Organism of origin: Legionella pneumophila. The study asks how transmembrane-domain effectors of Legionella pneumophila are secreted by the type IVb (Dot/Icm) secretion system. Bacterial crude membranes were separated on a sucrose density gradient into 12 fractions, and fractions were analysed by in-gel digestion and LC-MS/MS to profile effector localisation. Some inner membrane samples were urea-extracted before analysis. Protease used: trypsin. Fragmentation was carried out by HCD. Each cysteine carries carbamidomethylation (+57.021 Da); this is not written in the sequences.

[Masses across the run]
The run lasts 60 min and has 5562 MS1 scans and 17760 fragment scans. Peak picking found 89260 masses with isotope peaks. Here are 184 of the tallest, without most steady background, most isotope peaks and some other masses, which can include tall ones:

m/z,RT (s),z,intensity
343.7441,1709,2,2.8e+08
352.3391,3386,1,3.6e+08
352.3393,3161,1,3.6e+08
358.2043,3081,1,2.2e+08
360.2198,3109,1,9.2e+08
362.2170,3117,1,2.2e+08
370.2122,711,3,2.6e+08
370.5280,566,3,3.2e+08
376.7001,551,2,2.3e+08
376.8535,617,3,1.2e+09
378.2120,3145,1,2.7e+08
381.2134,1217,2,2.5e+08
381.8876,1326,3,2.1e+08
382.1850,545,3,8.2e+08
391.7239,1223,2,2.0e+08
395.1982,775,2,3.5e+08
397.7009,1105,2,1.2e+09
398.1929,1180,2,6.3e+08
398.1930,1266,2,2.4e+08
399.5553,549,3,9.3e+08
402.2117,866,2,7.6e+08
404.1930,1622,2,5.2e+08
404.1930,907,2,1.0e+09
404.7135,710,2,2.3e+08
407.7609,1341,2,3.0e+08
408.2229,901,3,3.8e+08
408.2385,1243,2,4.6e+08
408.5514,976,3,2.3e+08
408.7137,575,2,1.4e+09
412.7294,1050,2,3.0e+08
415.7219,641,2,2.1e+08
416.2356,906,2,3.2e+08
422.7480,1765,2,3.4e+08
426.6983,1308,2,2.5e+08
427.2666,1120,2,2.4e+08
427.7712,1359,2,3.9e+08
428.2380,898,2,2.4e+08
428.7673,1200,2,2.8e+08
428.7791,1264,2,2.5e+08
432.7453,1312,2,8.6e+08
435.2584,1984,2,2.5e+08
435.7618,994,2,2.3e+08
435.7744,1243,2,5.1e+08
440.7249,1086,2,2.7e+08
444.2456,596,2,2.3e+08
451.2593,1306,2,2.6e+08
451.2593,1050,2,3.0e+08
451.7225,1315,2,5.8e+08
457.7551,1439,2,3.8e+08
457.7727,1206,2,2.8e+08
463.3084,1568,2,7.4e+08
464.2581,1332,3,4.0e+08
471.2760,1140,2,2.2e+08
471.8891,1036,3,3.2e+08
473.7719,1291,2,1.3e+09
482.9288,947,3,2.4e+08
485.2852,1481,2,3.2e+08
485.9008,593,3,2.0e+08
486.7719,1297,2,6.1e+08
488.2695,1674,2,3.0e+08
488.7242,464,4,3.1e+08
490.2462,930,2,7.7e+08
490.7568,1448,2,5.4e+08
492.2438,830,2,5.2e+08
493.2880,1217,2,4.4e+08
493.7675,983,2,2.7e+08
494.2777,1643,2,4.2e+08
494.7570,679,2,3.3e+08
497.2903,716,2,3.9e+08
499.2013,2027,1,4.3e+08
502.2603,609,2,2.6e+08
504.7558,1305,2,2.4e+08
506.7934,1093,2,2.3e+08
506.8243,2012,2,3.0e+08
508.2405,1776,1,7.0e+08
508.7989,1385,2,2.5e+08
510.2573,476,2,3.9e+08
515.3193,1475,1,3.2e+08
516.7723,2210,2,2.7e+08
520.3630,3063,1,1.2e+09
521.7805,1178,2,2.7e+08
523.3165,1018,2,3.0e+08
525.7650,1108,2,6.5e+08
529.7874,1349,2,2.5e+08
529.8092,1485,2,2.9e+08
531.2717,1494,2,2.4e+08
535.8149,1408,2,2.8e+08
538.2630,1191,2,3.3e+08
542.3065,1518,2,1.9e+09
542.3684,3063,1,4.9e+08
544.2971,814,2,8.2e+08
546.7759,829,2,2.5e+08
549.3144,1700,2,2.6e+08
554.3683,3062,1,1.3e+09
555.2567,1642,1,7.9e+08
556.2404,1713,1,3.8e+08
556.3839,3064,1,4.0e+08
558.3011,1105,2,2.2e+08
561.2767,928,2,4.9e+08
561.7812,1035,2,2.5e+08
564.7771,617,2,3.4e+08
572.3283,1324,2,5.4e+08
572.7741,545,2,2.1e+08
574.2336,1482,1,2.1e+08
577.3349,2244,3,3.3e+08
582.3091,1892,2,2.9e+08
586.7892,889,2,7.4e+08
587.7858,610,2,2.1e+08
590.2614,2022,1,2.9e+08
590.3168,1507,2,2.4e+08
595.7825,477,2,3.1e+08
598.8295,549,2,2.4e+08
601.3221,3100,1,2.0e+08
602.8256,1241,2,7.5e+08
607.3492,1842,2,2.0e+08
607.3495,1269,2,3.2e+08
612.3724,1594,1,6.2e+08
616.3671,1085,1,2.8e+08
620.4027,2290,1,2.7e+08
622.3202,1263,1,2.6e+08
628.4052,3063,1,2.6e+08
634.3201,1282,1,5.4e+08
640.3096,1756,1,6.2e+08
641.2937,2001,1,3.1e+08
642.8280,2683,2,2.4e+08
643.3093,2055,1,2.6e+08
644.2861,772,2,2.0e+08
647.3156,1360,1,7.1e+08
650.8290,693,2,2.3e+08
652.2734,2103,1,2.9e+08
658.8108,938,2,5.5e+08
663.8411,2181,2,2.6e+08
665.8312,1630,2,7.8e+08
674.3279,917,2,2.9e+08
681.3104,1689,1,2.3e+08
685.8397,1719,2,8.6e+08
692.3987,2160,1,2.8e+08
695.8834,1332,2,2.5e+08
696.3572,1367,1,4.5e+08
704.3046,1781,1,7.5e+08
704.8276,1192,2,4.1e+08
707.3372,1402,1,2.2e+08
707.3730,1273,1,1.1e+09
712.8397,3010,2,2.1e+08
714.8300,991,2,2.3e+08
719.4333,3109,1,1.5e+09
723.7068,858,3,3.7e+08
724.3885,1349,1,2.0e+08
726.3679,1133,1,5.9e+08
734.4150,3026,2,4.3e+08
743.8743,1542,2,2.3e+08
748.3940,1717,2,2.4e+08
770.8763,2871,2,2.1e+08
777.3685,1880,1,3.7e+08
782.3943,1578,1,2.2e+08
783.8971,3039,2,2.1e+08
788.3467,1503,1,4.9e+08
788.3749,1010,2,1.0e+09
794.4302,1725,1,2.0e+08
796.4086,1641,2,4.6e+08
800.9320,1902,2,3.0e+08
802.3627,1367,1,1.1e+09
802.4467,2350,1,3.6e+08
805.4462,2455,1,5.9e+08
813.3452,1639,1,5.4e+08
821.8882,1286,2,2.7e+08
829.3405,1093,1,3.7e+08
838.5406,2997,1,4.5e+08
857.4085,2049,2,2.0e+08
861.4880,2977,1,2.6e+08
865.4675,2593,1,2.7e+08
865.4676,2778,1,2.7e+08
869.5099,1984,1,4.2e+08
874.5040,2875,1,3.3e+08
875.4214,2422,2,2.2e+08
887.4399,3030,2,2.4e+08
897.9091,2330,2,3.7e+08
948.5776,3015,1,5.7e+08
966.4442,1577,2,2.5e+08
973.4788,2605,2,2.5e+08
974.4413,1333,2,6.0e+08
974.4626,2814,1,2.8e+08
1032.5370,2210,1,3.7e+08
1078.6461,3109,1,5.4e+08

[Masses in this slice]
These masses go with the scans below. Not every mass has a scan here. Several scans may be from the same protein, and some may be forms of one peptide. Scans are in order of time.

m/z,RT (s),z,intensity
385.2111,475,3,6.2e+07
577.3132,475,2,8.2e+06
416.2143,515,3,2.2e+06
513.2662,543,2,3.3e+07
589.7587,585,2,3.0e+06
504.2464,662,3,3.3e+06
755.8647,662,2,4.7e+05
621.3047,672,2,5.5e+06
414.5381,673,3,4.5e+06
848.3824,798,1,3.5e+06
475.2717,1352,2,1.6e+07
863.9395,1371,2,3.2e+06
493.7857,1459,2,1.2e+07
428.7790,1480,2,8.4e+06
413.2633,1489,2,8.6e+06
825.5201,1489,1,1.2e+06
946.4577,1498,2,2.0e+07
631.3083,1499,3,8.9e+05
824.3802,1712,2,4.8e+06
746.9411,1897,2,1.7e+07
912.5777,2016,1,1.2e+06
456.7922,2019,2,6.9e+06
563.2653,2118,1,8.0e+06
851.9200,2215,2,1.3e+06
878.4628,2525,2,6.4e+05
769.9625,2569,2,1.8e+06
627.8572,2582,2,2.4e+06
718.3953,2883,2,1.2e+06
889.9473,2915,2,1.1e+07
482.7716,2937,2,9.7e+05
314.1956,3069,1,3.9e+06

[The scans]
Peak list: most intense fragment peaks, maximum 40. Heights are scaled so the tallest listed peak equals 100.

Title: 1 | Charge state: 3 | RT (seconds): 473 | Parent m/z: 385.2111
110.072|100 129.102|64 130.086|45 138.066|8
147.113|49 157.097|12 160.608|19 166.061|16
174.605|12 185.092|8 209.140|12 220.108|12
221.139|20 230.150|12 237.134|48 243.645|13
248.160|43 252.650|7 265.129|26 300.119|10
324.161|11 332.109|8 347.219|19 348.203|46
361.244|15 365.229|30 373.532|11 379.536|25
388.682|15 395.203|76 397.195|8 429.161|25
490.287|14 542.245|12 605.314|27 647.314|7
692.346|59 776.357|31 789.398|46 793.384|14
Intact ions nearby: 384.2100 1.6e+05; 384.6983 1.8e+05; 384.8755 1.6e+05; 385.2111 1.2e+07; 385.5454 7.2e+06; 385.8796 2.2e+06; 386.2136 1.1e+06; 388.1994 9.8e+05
Call: KVHPSDEITK
Probability correct: 0.99
Fragment annotation:
Imm-H: 110.072
y1-H2O: 129.102
y1-NH3: 130.086
y1: 147.113
int. PS-CO: 157.097
b3-NH3(2+): 174.605
int. PS: 185.092
y2-H2O: 230.150
y4-NH3(2+): 237.134
y2: 248.160
int. PSD: 300.119
b6-NH3(2+): 324.161
int. SDE: 332.109
b3-H2O: 347.219
b3-NH3: 348.203
y3: 361.244
b3: 365.229
p-NH3(3+): 379.536
b7-NH3(2+): 388.682
y7(2+): 395.203
b7(2+): 397.195
int. PSDE: 429.161
y4: 490.287
int. PSDEI: 542.245
y5: 605.314
b6-NH3: 647.314
y6: 692.346
b7-NH3: 776.357
y7: 789.398
b7: 793.384

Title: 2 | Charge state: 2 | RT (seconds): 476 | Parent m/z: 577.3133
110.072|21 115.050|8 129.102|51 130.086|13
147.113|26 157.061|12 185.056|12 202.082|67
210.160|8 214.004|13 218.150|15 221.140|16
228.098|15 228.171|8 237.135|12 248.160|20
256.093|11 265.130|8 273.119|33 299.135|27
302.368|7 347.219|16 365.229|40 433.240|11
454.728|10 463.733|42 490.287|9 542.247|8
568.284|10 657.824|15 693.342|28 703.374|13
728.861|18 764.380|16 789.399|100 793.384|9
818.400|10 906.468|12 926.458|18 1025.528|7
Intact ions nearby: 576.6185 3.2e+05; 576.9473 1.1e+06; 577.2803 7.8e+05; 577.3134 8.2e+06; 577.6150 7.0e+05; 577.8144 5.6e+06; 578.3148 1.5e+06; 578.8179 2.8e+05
The same neutral mass as scan 1, at another charge and at about the same time. Shared peaks include that scan's b3, b7, y1, y2, y4 and y7.
Call: KVHPSDEITK
Probability correct: 0.99
Fragment annotation:
Imm-H: 110.072
y1-H2O: 129.102
y1-NH3: 130.086
y1: 147.113
b2-H2O: 210.160
b2: 228.171
int. VH: 237.135
y2: 248.160
b3-H2O: 347.219
b3: 365.229
y8-H2O(2+): 454.728
y8(2+): 463.733
y4: 490.287
int. PSDEI: 542.247
y7: 789.399
b7: 793.384
b8: 906.468
y8: 926.458
y9: 1025.528

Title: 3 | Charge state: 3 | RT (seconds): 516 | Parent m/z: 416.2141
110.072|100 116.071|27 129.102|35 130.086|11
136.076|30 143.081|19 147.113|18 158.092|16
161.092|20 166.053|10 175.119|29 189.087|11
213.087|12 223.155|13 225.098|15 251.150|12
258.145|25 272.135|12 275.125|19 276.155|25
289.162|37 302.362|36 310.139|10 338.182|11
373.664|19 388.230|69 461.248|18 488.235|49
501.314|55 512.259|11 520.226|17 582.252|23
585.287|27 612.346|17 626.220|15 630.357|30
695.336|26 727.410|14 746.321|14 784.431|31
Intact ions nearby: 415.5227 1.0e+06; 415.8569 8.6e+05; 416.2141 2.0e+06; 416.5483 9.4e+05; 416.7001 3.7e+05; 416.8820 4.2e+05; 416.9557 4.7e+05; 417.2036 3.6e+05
Call: STHHGPELVNR
Probability correct: 0.99
Fragment annotation:
Imm-H: 110.072
y1-NH3: 158.092
a2: 161.092
y1: 175.119
b2: 189.087
y2-NH3: 272.135
int. HH: 275.125
y2: 289.162
b7(2+): 373.664
y3: 388.230
y8(2+): 461.248
y4: 501.314
b5: 520.226
y5-H2O: 612.346
y5: 630.357
y6: 727.410
b7: 746.321
y7: 784.431

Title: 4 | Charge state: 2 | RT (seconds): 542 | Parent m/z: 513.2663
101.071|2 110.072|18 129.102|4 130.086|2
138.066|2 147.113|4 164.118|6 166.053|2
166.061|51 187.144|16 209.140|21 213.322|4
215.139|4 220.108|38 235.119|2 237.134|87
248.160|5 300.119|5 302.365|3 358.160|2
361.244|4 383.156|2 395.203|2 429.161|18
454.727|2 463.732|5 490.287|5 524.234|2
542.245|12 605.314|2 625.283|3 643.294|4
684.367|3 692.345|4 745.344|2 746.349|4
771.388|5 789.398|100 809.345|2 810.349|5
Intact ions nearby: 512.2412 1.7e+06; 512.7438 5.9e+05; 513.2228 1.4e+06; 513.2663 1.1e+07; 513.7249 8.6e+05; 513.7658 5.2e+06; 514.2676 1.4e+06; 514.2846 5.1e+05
Compared with scan 1, the neutral mass is about 128.09 Da lighter. The peaks in common include scan 1's y1, y2, y3, y4, y5, y6, y7 and y7(2+). Moved by the same mass: scan 1's b3 to 237.134 (b2 here).
Call: VHPSDEITK
Probability correct: 0.99
Fragment annotation:
Imm-H: 110.072
y1-H2O: 129.102
y1-NH3: 130.086
y1: 147.113
int. IT-CO: 187.144
a2: 209.140
int. IT: 215.139
int. HP: 235.119
b2: 237.134
y2: 248.160
int. PSD: 300.119
int. DEI: 358.160
y3: 361.244
y7(2+): 395.203
int. PSDE: 429.161
y8-H2O(2+): 454.727
y8(2+): 463.732
y4: 490.287
int. PSDEI: 542.245
y5: 605.314
int. PSDEIT: 643.294
y6: 692.345
y7-H2O: 771.388
y7: 789.398

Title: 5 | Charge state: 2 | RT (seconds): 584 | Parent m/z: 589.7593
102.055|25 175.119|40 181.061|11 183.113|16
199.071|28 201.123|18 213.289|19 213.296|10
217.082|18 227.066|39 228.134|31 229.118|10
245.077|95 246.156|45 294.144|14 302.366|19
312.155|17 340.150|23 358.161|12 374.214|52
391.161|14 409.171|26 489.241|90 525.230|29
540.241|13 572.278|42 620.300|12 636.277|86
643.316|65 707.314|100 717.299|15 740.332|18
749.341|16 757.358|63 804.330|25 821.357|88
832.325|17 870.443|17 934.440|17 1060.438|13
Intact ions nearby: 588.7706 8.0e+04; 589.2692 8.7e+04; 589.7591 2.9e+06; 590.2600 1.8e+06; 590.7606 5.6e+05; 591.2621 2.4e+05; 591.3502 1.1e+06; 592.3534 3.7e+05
Call: EDLNAM[Oxidation]DQAR
Probability correct: 0.99
Fragment annotation:
a1: 102.055
y1: 175.119
int. DL-CO: 201.123
a2: 217.082
b2-H2O: 227.066
int. LN: 228.134
int. DL: 229.118
b2: 245.077
y2: 246.156
b3-H2O: 340.150
b3: 358.161
y3: 374.214
y4: 489.241
y5-CH4SO: 572.278
y5: 636.277
y6-CH4SO: 643.316
y6: 707.314
y7-CH4SO: 757.358
y7-NH3: 804.330
y7: 821.357
y8-CH4SO: 870.443
y8: 934.440

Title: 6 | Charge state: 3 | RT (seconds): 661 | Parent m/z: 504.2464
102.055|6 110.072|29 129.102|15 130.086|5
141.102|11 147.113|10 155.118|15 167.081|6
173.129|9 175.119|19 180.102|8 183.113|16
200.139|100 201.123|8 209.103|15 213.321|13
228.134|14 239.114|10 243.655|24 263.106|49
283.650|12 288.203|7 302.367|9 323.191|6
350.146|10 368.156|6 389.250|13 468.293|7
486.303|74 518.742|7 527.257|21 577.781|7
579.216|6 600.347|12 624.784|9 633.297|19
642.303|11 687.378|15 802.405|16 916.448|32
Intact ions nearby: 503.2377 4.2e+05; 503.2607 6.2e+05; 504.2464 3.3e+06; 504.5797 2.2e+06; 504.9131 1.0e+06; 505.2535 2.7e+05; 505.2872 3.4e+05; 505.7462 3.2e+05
Call: NIETHNDSNPTLR
Probability correct: 0.99
Fragment annotation:
Imm-E: 102.055
Imm-H: 110.072
y1: 175.119
a2: 200.139
b2: 228.134
int. TH: 239.114
y4(2+): 243.655
y2: 288.203
int. ETH-H2O: 350.146
int. ETH: 368.156
y3: 389.250
y4-H2O: 468.293
y4: 486.303
y9-NH3(2+): 518.742
y9(2+): 527.257
y10(2+): 577.781
y5: 600.347
y11-H2O(2+): 633.297
y11(2+): 642.303
y6: 687.378
y7: 802.405
y8: 916.448

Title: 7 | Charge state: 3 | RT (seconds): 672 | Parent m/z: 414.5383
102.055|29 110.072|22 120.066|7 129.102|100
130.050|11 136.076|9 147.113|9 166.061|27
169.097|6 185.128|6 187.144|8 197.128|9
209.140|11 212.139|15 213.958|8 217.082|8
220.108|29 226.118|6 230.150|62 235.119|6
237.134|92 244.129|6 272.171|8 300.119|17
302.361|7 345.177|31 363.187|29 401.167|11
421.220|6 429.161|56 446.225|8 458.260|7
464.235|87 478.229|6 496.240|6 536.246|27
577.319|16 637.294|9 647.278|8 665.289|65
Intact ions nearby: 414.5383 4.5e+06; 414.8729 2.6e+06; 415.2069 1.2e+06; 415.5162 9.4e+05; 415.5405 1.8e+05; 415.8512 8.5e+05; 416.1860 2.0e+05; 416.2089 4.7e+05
Relative to scan 4, the neutral mass is about 216.08 Da heavier. Recurring here: scan 4's b2. Moved by the same mass: scan 4's y1 to 363.187 (y3 here), y2 to 464.235 (y4 here), y3 to 577.319 (y5 here).
Call: VHPSDEITKDT
Probability correct: 0.99
Fragment annotation:
y1-H2O: 102.055
Imm-H: 110.072
y1: 120.066
a2: 209.140
int. TK-H2O: 212.139
y2-H2O: 217.082
int. TK: 230.150
int. HP: 235.119
b2: 237.134
int. KD: 244.129
int. PSD: 300.119
y3-H2O: 345.177
y3: 363.187
b4: 421.220
int. PSDE: 429.161
y4-H2O: 446.225
int. ITKD: 458.260
y4: 464.235
b5: 536.246
y5: 577.319
a6: 637.294
b6-H2O: 647.278
b6: 665.289

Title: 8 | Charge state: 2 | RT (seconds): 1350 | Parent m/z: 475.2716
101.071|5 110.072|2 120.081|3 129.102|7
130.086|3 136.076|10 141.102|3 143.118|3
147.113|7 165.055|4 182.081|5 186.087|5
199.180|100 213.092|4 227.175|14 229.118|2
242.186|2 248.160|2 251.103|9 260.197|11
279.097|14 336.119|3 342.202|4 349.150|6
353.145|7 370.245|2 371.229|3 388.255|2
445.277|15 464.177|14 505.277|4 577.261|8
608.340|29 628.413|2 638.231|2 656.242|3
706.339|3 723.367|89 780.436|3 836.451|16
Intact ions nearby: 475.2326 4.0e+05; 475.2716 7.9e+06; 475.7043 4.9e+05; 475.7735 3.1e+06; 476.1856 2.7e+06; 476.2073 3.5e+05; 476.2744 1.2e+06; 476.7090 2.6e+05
Call: LIDYGQLK
Probability correct: 0.99
Fragment annotation:
Imm-Q: 101.071
y1-H2O: 129.102
y1-NH3: 130.086
Imm-Y: 136.076
y1: 147.113
int. GQ: 186.087
a2: 199.180
b2: 227.175
int. ID: 229.118
y2-H2O: 242.186
int. DY-CO: 251.103
y2: 260.197
int. DY: 279.097
int. DYG: 336.119
b3: 342.202
int. YGQ: 349.150
y3-H2O: 370.245
y3-NH3: 371.229
y3: 388.255
y4: 445.277
int. DYGQ: 464.177
y5: 608.340
y6-NH3: 706.339
y6: 723.367
y7: 836.451

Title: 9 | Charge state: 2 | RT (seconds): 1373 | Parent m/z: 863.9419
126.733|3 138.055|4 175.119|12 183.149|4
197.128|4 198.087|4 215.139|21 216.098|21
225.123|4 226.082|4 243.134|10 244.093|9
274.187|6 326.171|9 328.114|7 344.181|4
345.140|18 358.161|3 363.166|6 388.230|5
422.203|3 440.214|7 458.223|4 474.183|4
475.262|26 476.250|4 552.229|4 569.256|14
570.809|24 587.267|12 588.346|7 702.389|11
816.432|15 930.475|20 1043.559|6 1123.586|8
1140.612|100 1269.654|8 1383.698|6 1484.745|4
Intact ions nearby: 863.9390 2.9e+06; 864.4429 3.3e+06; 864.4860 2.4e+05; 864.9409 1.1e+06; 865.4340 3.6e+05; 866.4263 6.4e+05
Call: EITNEPLNNNISNVR
Probability correct: 0.50
Alternative assignments: EITNEPLNNNLSNVR [0.50]
Leucine and isoleucine cannot be told apart here.
Fragment annotation, assuming the first:
y1: 175.119
int. TN-H2O: 198.087
a2: 215.139
int. TN: 216.098
b2-H2O: 225.123
int. NE-H2O: 226.082
b2: 243.134
int. NE: 244.093
y2: 274.187
b3-H2O: 326.171
b3: 344.181
int. TNE: 345.140
y3: 388.230
b4-H2O: 440.214
b4: 458.223
y4: 475.262
b5-H2O: 569.256
y10(2+): 570.809
b5: 587.267
y5: 588.346
y6: 702.389
y7: 816.432
y8: 930.475
y9: 1043.559
y10-NH3: 1123.586
y10: 1140.612
y11: 1269.654
y12: 1383.698
y13: 1484.745

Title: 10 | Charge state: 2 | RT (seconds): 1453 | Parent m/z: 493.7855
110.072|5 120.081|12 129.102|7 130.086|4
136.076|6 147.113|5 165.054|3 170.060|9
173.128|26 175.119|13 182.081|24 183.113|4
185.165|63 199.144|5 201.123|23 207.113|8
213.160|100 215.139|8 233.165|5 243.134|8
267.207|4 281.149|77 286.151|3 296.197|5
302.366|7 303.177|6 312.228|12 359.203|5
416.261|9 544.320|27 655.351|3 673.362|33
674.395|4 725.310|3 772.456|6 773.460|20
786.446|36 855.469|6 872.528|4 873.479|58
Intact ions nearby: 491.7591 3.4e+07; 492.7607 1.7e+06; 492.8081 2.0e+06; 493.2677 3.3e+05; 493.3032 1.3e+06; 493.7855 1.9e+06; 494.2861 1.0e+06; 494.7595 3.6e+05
Call: ISLEQLQR
Probability correct: 0.99
Fragment annotation:
a2: 173.128
y1: 175.119
b2-H2O: 183.113
b2: 201.123
y2-NH3: 286.151
b3-H2O: 296.197
y2: 303.177
y3: 416.261
y4: 544.320
y5-H2O: 655.351
y5: 673.362
y6: 786.446
y7-H2O: 855.469
y7: 873.479

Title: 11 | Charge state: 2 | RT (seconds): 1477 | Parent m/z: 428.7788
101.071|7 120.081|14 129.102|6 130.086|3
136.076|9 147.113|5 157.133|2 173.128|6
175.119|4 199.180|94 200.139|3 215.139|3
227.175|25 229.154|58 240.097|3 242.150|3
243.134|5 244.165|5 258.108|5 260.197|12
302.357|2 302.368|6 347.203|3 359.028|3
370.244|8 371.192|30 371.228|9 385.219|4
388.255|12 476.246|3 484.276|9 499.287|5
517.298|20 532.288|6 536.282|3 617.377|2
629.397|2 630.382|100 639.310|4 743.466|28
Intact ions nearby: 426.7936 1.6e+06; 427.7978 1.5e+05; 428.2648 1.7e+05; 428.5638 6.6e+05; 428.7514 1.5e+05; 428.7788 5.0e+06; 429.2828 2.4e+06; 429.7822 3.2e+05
Call: IIIEQLK
Probability correct: 0.99
Fragment annotation:
Imm-Q: 101.071
y1-H2O: 129.102
y1-NH3: 130.086
y1: 147.113
a2: 199.180
int. IE-CO: 215.139
b2: 227.175
int. EQ-H2O: 240.097
int. QL: 242.150
int. IE: 243.134
int. EQ: 258.108
y2: 260.197
y3-H2O: 370.244
int. IEQ: 371.192
y3-NH3: 371.228
y3: 388.255
int. IIEQ: 484.276
y4-H2O: 499.287
y4: 517.298
y5: 630.382
y6: 743.466

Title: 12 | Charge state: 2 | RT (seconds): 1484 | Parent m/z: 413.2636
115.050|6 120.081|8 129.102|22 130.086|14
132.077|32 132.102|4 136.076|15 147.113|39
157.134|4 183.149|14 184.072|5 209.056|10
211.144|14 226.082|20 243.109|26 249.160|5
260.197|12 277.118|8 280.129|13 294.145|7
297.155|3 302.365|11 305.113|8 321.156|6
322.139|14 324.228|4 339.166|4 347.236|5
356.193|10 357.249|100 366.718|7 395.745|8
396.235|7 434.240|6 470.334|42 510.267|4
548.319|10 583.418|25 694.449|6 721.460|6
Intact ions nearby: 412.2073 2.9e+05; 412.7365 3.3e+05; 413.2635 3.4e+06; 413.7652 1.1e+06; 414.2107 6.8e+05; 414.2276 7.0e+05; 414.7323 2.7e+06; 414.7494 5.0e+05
Call: NQLLPLK
Probability correct: 0.99
Fragment annotation:
y1-H2O: 129.102
y1-NH3: 130.086
y1: 147.113
int. LP-CO: 183.149
int. LP: 211.144
b2-NH3: 226.082
b2: 243.109
y2: 260.197
int. LLP: 324.228
b3-NH3: 339.166
b3: 356.193
y3: 357.249
y4: 470.334
b5-H2O: 548.319
y5: 583.418
y6-NH3: 694.449

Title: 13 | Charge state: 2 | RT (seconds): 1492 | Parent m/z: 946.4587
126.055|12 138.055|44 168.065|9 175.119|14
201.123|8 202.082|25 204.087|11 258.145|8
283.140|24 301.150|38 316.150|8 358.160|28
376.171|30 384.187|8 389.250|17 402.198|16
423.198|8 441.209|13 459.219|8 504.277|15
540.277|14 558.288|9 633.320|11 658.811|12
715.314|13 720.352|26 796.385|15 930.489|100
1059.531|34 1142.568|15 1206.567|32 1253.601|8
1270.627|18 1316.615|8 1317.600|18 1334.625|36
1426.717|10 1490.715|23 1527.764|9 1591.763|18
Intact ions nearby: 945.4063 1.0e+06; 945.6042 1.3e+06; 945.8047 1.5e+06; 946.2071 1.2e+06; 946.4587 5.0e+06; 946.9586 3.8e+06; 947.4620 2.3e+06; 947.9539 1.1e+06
Call: NSVTGVQM[Oxidation]EPLSEDTLR
Probability correct: 0.99
Fragment annotation:
y1: 175.119
int. VT: 201.123
b2: 202.082
int. VTG: 258.145
b3-H2O: 283.140
b3: 301.150
b4-H2O: 384.187
y3: 389.250
b4: 402.198
b5-H2O: 441.209
b5: 459.219
y4: 504.277
b6-H2O: 540.277
b6: 558.288
y5: 633.320
y11-H2O(2+): 658.811
y6: 720.352
y14(2+): 796.385
y8: 930.489
y9: 1059.531
y10-CH4SO: 1142.568
y10: 1206.567
y11-CH4SO: 1270.627
y11-H2O: 1316.615
y11-NH3: 1317.600
y11: 1334.625
y13-CH4SO: 1426.717
y13: 1490.715
y14-CH4SO: 1527.764
y14: 1591.763

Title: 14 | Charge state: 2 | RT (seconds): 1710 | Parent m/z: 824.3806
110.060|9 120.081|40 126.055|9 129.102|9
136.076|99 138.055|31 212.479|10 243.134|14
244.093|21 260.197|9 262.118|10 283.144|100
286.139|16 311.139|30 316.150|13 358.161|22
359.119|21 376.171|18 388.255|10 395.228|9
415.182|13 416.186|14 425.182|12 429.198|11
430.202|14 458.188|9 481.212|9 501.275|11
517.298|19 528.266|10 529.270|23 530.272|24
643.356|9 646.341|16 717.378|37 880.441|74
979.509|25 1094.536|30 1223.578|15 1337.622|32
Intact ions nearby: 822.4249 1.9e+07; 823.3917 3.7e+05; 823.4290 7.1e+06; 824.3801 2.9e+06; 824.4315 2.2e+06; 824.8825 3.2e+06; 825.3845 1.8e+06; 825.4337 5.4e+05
Call: YFNEDVYAEEQLK
Probability correct: 0.99
Fragment annotation:
Imm-F: 120.081
y1-H2O: 129.102
Imm-Y: 136.076
int. NE: 244.093
y2: 260.197
int. FN: 262.118
a2: 283.144
b2: 311.139
int. NED: 359.119
y3: 388.255
b3: 425.182
int. NEDV: 458.188
y4: 517.298
y5: 646.341
y6: 717.378
y7: 880.441
y8: 979.509
y9: 1094.536
y10: 1223.578
y11: 1337.622

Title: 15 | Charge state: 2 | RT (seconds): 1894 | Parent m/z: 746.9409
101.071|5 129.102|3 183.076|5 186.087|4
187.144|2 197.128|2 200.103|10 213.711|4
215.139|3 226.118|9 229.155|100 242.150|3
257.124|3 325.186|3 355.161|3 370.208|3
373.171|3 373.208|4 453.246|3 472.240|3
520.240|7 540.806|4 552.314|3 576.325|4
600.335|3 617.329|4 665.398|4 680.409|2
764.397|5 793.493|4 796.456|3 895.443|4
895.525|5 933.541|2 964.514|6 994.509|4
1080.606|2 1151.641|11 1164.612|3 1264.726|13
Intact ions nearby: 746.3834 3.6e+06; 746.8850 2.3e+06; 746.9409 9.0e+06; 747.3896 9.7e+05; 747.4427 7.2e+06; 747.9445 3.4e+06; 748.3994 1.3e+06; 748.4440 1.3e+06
Call: no reliable match

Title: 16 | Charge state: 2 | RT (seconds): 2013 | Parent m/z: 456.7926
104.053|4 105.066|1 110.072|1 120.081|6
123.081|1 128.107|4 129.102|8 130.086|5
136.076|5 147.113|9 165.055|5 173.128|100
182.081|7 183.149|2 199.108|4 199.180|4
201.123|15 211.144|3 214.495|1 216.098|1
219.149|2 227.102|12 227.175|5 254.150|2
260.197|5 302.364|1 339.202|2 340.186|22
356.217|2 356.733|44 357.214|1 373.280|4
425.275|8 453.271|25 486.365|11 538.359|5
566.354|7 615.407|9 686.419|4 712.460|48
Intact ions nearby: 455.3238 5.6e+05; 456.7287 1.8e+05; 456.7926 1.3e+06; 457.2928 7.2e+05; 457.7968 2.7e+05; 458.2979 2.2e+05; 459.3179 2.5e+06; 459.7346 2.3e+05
Call: SIPELLIK
Probability correct: 0.95
Fragment annotation:
y1-H2O: 129.102
y1-NH3: 130.086
y1: 147.113
a2: 173.128
int. IP-CO: 183.149
int. PE-CO: 199.108
int. LL-CO: 199.180
b2: 201.123
int. IP: 211.144
int. PE: 227.102
int. LL: 227.175
y2: 260.197
int. IPE: 340.186
int. ELL: 356.217
y6(2+): 356.733
y3: 373.280
int. IPEL: 453.271
y4: 486.365
int. PELLI: 566.354
y5: 615.407
y6: 712.460

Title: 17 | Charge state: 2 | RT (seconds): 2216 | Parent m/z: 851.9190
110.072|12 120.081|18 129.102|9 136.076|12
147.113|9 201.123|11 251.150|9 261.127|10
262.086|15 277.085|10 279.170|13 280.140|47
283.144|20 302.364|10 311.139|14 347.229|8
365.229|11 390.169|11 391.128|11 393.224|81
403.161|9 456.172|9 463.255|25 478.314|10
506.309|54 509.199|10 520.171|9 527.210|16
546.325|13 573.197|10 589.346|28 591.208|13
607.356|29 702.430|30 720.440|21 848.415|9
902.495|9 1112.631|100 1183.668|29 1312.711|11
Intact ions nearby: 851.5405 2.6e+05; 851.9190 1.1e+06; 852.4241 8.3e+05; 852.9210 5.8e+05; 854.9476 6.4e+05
Call: GGM[Oxidation]EEAPLNELAQSIK
Probability correct: 0.99
Fragment annotation:
y1-H2O: 129.102
y1: 147.113
b3: 262.086
y3: 347.229
b4: 391.128
b5-CH4SO: 456.172
b5: 520.171
b6-CH4SO: 527.210
y5: 546.325
b6-H2O: 573.197
b6: 591.208
y8: 902.495
y10: 1112.631
y11: 1183.668
y12: 1312.711

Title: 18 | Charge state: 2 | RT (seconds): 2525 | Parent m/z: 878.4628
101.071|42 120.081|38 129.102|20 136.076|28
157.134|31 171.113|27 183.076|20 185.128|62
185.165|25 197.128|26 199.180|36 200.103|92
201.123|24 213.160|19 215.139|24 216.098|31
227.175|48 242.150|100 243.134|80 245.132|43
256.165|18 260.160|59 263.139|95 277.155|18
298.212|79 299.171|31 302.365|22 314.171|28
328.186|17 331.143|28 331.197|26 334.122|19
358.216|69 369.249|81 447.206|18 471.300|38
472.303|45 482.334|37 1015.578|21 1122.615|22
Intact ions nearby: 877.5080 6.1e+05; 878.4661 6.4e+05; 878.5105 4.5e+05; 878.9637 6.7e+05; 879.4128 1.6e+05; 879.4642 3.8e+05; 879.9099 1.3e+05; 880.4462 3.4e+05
Call: ALLALDEEQQSQVAQL
Probability correct: 0.90
Fragment annotation:
Imm-Q: 101.071
a2: 157.134
b2: 185.128
y2-H2O: 242.150
y2-NH3: 243.134
y2: 260.160
b3: 298.212
int. QVA: 299.171
y3-NH3: 314.171
y3: 331.197
b4: 369.249
b5: 482.334

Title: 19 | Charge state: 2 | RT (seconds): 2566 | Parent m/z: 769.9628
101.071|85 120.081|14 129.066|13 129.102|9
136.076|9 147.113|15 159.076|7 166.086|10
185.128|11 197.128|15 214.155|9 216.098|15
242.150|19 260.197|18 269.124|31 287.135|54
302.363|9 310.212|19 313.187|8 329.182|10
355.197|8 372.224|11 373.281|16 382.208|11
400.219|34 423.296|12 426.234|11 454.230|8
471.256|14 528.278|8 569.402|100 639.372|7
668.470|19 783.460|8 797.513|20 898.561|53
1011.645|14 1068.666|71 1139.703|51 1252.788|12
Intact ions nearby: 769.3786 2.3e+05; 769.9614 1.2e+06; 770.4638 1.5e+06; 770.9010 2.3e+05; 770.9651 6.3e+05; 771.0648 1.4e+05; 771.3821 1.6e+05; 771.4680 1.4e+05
Call: ASQLAGLTEVPVILK
Probability correct: 0.99
Fragment annotation:
Imm-Q: 101.071
int. AG: 129.066
y1-H2O: 129.102
y1: 147.113
b2: 159.076
int. LA: 185.128
int. VP: 197.128
int. QL-CO: 214.155
int. SQ: 216.098
int. QL: 242.150
y2: 260.197
b3-H2O: 269.124
b3: 287.135
int. PVI: 310.212
int. QLA: 313.187
int. SQL: 329.182
a4: 372.224
y3: 373.281
b4-H2O: 382.208
b4: 400.219
int. PVIL: 423.296
b5-NH3: 454.230
b5: 471.256
b6: 528.278
y5: 569.402
y6: 668.470
y7: 797.513
y8: 898.561
y9: 1011.645
y10: 1068.666
y11: 1139.703
y12: 1252.788

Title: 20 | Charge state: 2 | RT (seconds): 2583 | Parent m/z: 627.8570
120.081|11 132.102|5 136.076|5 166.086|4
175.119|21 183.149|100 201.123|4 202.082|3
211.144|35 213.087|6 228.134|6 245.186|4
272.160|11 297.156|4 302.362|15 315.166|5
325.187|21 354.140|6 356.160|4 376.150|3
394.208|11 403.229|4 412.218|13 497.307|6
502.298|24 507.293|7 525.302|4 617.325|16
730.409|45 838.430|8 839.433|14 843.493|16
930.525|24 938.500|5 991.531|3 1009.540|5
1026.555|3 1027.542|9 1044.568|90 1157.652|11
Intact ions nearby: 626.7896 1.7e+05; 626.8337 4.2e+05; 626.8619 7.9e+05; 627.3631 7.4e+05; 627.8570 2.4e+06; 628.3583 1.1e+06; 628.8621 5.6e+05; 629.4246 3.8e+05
Call: PINSIIDVLDR
Probability correct: 0.75
Alternative assignments: PINSILDVLDR [0.25]
Leucine and isoleucine cannot be told apart here.
Fragment annotation, assuming the first:
y1: 175.119
a2: 183.149
int. SI: 201.123
int. NS: 202.082
b2: 211.144
int. IN: 228.134
int. INS-H2O: 297.156
int. INS: 315.166
b3: 325.187
b4-H2O: 394.208
y3: 403.229
b4: 412.218
a5: 497.307
y4: 502.298
b5-H2O: 507.293
b5: 525.302
y5: 617.325
y6: 730.409
y7: 843.493
y8: 930.525
y9-H2O: 1026.555
y9-NH3: 1027.542
y9: 1044.568
y10: 1157.652

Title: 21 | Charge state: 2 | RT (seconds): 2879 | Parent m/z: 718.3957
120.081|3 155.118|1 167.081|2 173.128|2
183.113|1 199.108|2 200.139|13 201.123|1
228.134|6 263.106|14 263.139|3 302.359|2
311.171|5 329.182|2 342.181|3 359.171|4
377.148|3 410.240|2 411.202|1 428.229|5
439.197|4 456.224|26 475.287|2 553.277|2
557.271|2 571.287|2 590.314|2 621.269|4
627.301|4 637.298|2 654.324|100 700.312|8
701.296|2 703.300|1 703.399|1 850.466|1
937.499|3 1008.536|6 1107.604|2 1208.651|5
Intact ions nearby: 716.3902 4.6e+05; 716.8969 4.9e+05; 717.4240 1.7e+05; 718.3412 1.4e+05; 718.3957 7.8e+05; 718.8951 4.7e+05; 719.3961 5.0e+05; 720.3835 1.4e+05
Call: NITVASFLDSIQK
Probability correct: 0.99
Fragment annotation:
Imm-F: 120.081
a2: 200.139
b2: 228.134
b3-H2O: 311.171
b3: 329.182
b4-H2O: 410.240
y4: 475.287
y5: 590.314
y6: 703.399
y7: 850.466
y8: 937.499
y9: 1008.536
y10: 1107.604
y11: 1208.651

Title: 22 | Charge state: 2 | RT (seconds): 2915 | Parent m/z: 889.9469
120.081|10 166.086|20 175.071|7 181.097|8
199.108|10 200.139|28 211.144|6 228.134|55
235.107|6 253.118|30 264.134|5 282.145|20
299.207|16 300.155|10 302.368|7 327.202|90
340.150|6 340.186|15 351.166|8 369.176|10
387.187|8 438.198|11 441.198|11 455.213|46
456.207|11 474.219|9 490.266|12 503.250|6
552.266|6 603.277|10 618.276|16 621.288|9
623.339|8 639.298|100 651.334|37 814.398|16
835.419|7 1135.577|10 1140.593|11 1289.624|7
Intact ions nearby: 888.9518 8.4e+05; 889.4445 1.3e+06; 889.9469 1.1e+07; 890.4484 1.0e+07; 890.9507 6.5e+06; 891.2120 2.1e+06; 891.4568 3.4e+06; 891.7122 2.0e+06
Call: NLVYPLEDPVPTTSSF
Probability correct: 0.99
Fragment annotation:
Imm-F: 120.081
y1: 166.086
int. SS: 175.071
int. PT-H2O: 181.097
int. PT: 199.108
a2: 200.139
int. PL: 211.144
b2: 228.134
y2-H2O: 235.107
y2: 253.118
int. PTT-H2O: 282.145
a3: 299.207
int. PTT: 300.155
b3: 327.202
y3: 340.150
int. PLE: 340.186
int. PTTS: 387.187
y4: 441.198
int. PLED: 455.213
int. PTTSS: 474.219
b4: 490.266
int. YPLE: 503.250
int. PLEDP: 552.266
y6-H2O: 621.288
y6: 639.298
int. PLEDPV: 651.334
y8: 835.419
b10: 1140.593
y12: 1289.624

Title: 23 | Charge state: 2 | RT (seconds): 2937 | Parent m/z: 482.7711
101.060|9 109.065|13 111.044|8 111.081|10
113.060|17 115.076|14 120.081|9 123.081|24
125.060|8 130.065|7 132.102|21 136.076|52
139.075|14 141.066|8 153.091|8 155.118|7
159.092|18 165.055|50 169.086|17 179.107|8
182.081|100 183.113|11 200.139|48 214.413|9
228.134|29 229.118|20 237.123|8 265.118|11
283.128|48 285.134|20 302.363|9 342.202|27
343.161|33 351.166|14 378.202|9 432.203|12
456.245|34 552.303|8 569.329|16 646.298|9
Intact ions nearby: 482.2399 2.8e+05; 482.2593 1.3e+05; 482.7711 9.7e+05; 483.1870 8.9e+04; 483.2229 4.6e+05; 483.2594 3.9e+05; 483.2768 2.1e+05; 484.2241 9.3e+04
Call: NIDLLLTY
Probability correct: 0.99
Fragment annotation:
Imm-Y: 136.076
y1: 182.081
a2: 200.139
b2: 228.134
int. ID: 229.118
y2-H2O: 265.118
y2: 283.128
int. IDL: 342.202
b3: 343.161
y3-H2O: 378.202
b4: 456.245
b5-NH3: 552.303
b5: 569.329

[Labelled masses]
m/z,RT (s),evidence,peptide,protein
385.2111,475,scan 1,KVHPSDEITK,Porin family protein (A0AAN5T1Q9)
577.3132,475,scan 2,KVHPSDEITK,Porin family protein (A0AAN5T1Q9)
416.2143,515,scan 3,STHHGPELVNR,ABC transporter ATP-binding protein (A0AAN5PIT4)
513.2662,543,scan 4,VHPSDEITK,Porin family protein (A0AAN5T1Q9)
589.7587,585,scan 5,EDLNAM[Oxidation]DQAR,Probable chromosome-partitioning protein ParB (A0A378KGY6)
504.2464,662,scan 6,NIETHNDSNPTLR,kup3
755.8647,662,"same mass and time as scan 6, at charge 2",NIETHNDSNPTLR,kup3
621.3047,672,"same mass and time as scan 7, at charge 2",VHPSDEITKDT,Porin family protein (A0AAN5T1Q9)
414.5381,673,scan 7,VHPSDEITKDT,Porin family protein (A0AAN5T1Q9)
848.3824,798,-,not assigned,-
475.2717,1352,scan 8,LIDYGQLK,DUF4785 family protein (A0AAN5T055)
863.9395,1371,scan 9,EITNEPLNNNISNVR (I or L uncertain),DUF4785 family protein (A0AAN5T055)
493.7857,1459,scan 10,ISLEQLQR,DUF4785 family protein (A0AAN5T055)
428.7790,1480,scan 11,IIIEQLK,ABC transporter ATP-binding protein (A0AAN5PIT4)
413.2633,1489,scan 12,NQLLPLK,DUF4785 family protein (A0AAN5T055)
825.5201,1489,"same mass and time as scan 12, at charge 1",NQLLPLK,DUF4785 family protein (A0AAN5T055)
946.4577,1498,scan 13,NSVTGVQM[Oxidation]EPLSEDTLR,Porin family protein (A0AAN5T1Q9)
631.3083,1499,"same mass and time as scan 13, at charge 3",NSVTGVQM[Oxidation]EPLSEDTLR,Porin family protein (A0AAN5T1Q9)
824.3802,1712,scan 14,YFNEDVYAEEQLK,Porin family protein (A0AAN5T1Q9)
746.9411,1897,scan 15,not assigned,-
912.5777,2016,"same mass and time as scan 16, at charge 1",SIPELLIK,DUF4785 family protein (A0AAN5T055)
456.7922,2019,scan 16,SIPELLIK,DUF4785 family protein (A0AAN5T055)
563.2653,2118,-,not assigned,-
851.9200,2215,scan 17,GGM[Oxidation]EEAPLNELAQSIK,Probable chromosome-partitioning protein ParB (A0A378KGY6)
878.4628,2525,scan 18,ALLALDEEQQSQVAQL,Probable chromosome-partitioning protein ParB (A0A378KGY6)
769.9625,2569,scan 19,ASQLAGLTEVPVILK,Probable chromosome-partitioning protein ParB (A0A378KGY6)
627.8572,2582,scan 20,PINSIIDVLDR (I or L uncertain),ABC transporter ATP-binding protein (A0AAN5PIT4)
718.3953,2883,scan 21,NITVASFLDSIQK,kup3
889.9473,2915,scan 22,NLVYPLEDPVPTTSSF,Porin family protein (A0AAN5T1Q9)
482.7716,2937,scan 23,NIDLLLTY,Porin family protein (A0AAN5T1Q9)
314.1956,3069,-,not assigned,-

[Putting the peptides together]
- Scans 1, 2, 4, 7, 13, 14, 22 and 23: 7 peptides of Porin family protein (JBJ86_13455, A0AAN5T1Q9). These scans cover residues 38-53, 99-111, 178-185, 191-207 and 222-233 of its 233 residues.
- Scans 3, 11 and 20: 3 peptides of ABC transporter ATP-binding protein (JBJ86_06850, A0AAN5PIT4). These scans cover residues 5-15, 108-118 and 427-433 of its 529 residues.
- Scans 5, 17, 18 and 19: 4 peptides of Probable chromosome-partitioning protein ParB (spo0J_2, A0A378KGY6). These scans cover residues 51-66, 95-109, 128-137 and 193-208 of its 299 residues.
- Scans 6 and 21: 2 peptides of Probable potassium transport system protein Kup 3 (kup3, Q5ZSY2). These scans cover residues 6-18 and 461-473 of its 629 residues.
- Scans 8, 9, 10, 12 and 16: 5 peptides of DUF4785 family protein (JBJ86_05130, A0AAN5T055). These scans cover residues 48-62, 71-78, 100-107, 111-117 and 369-376 of its 392 residues.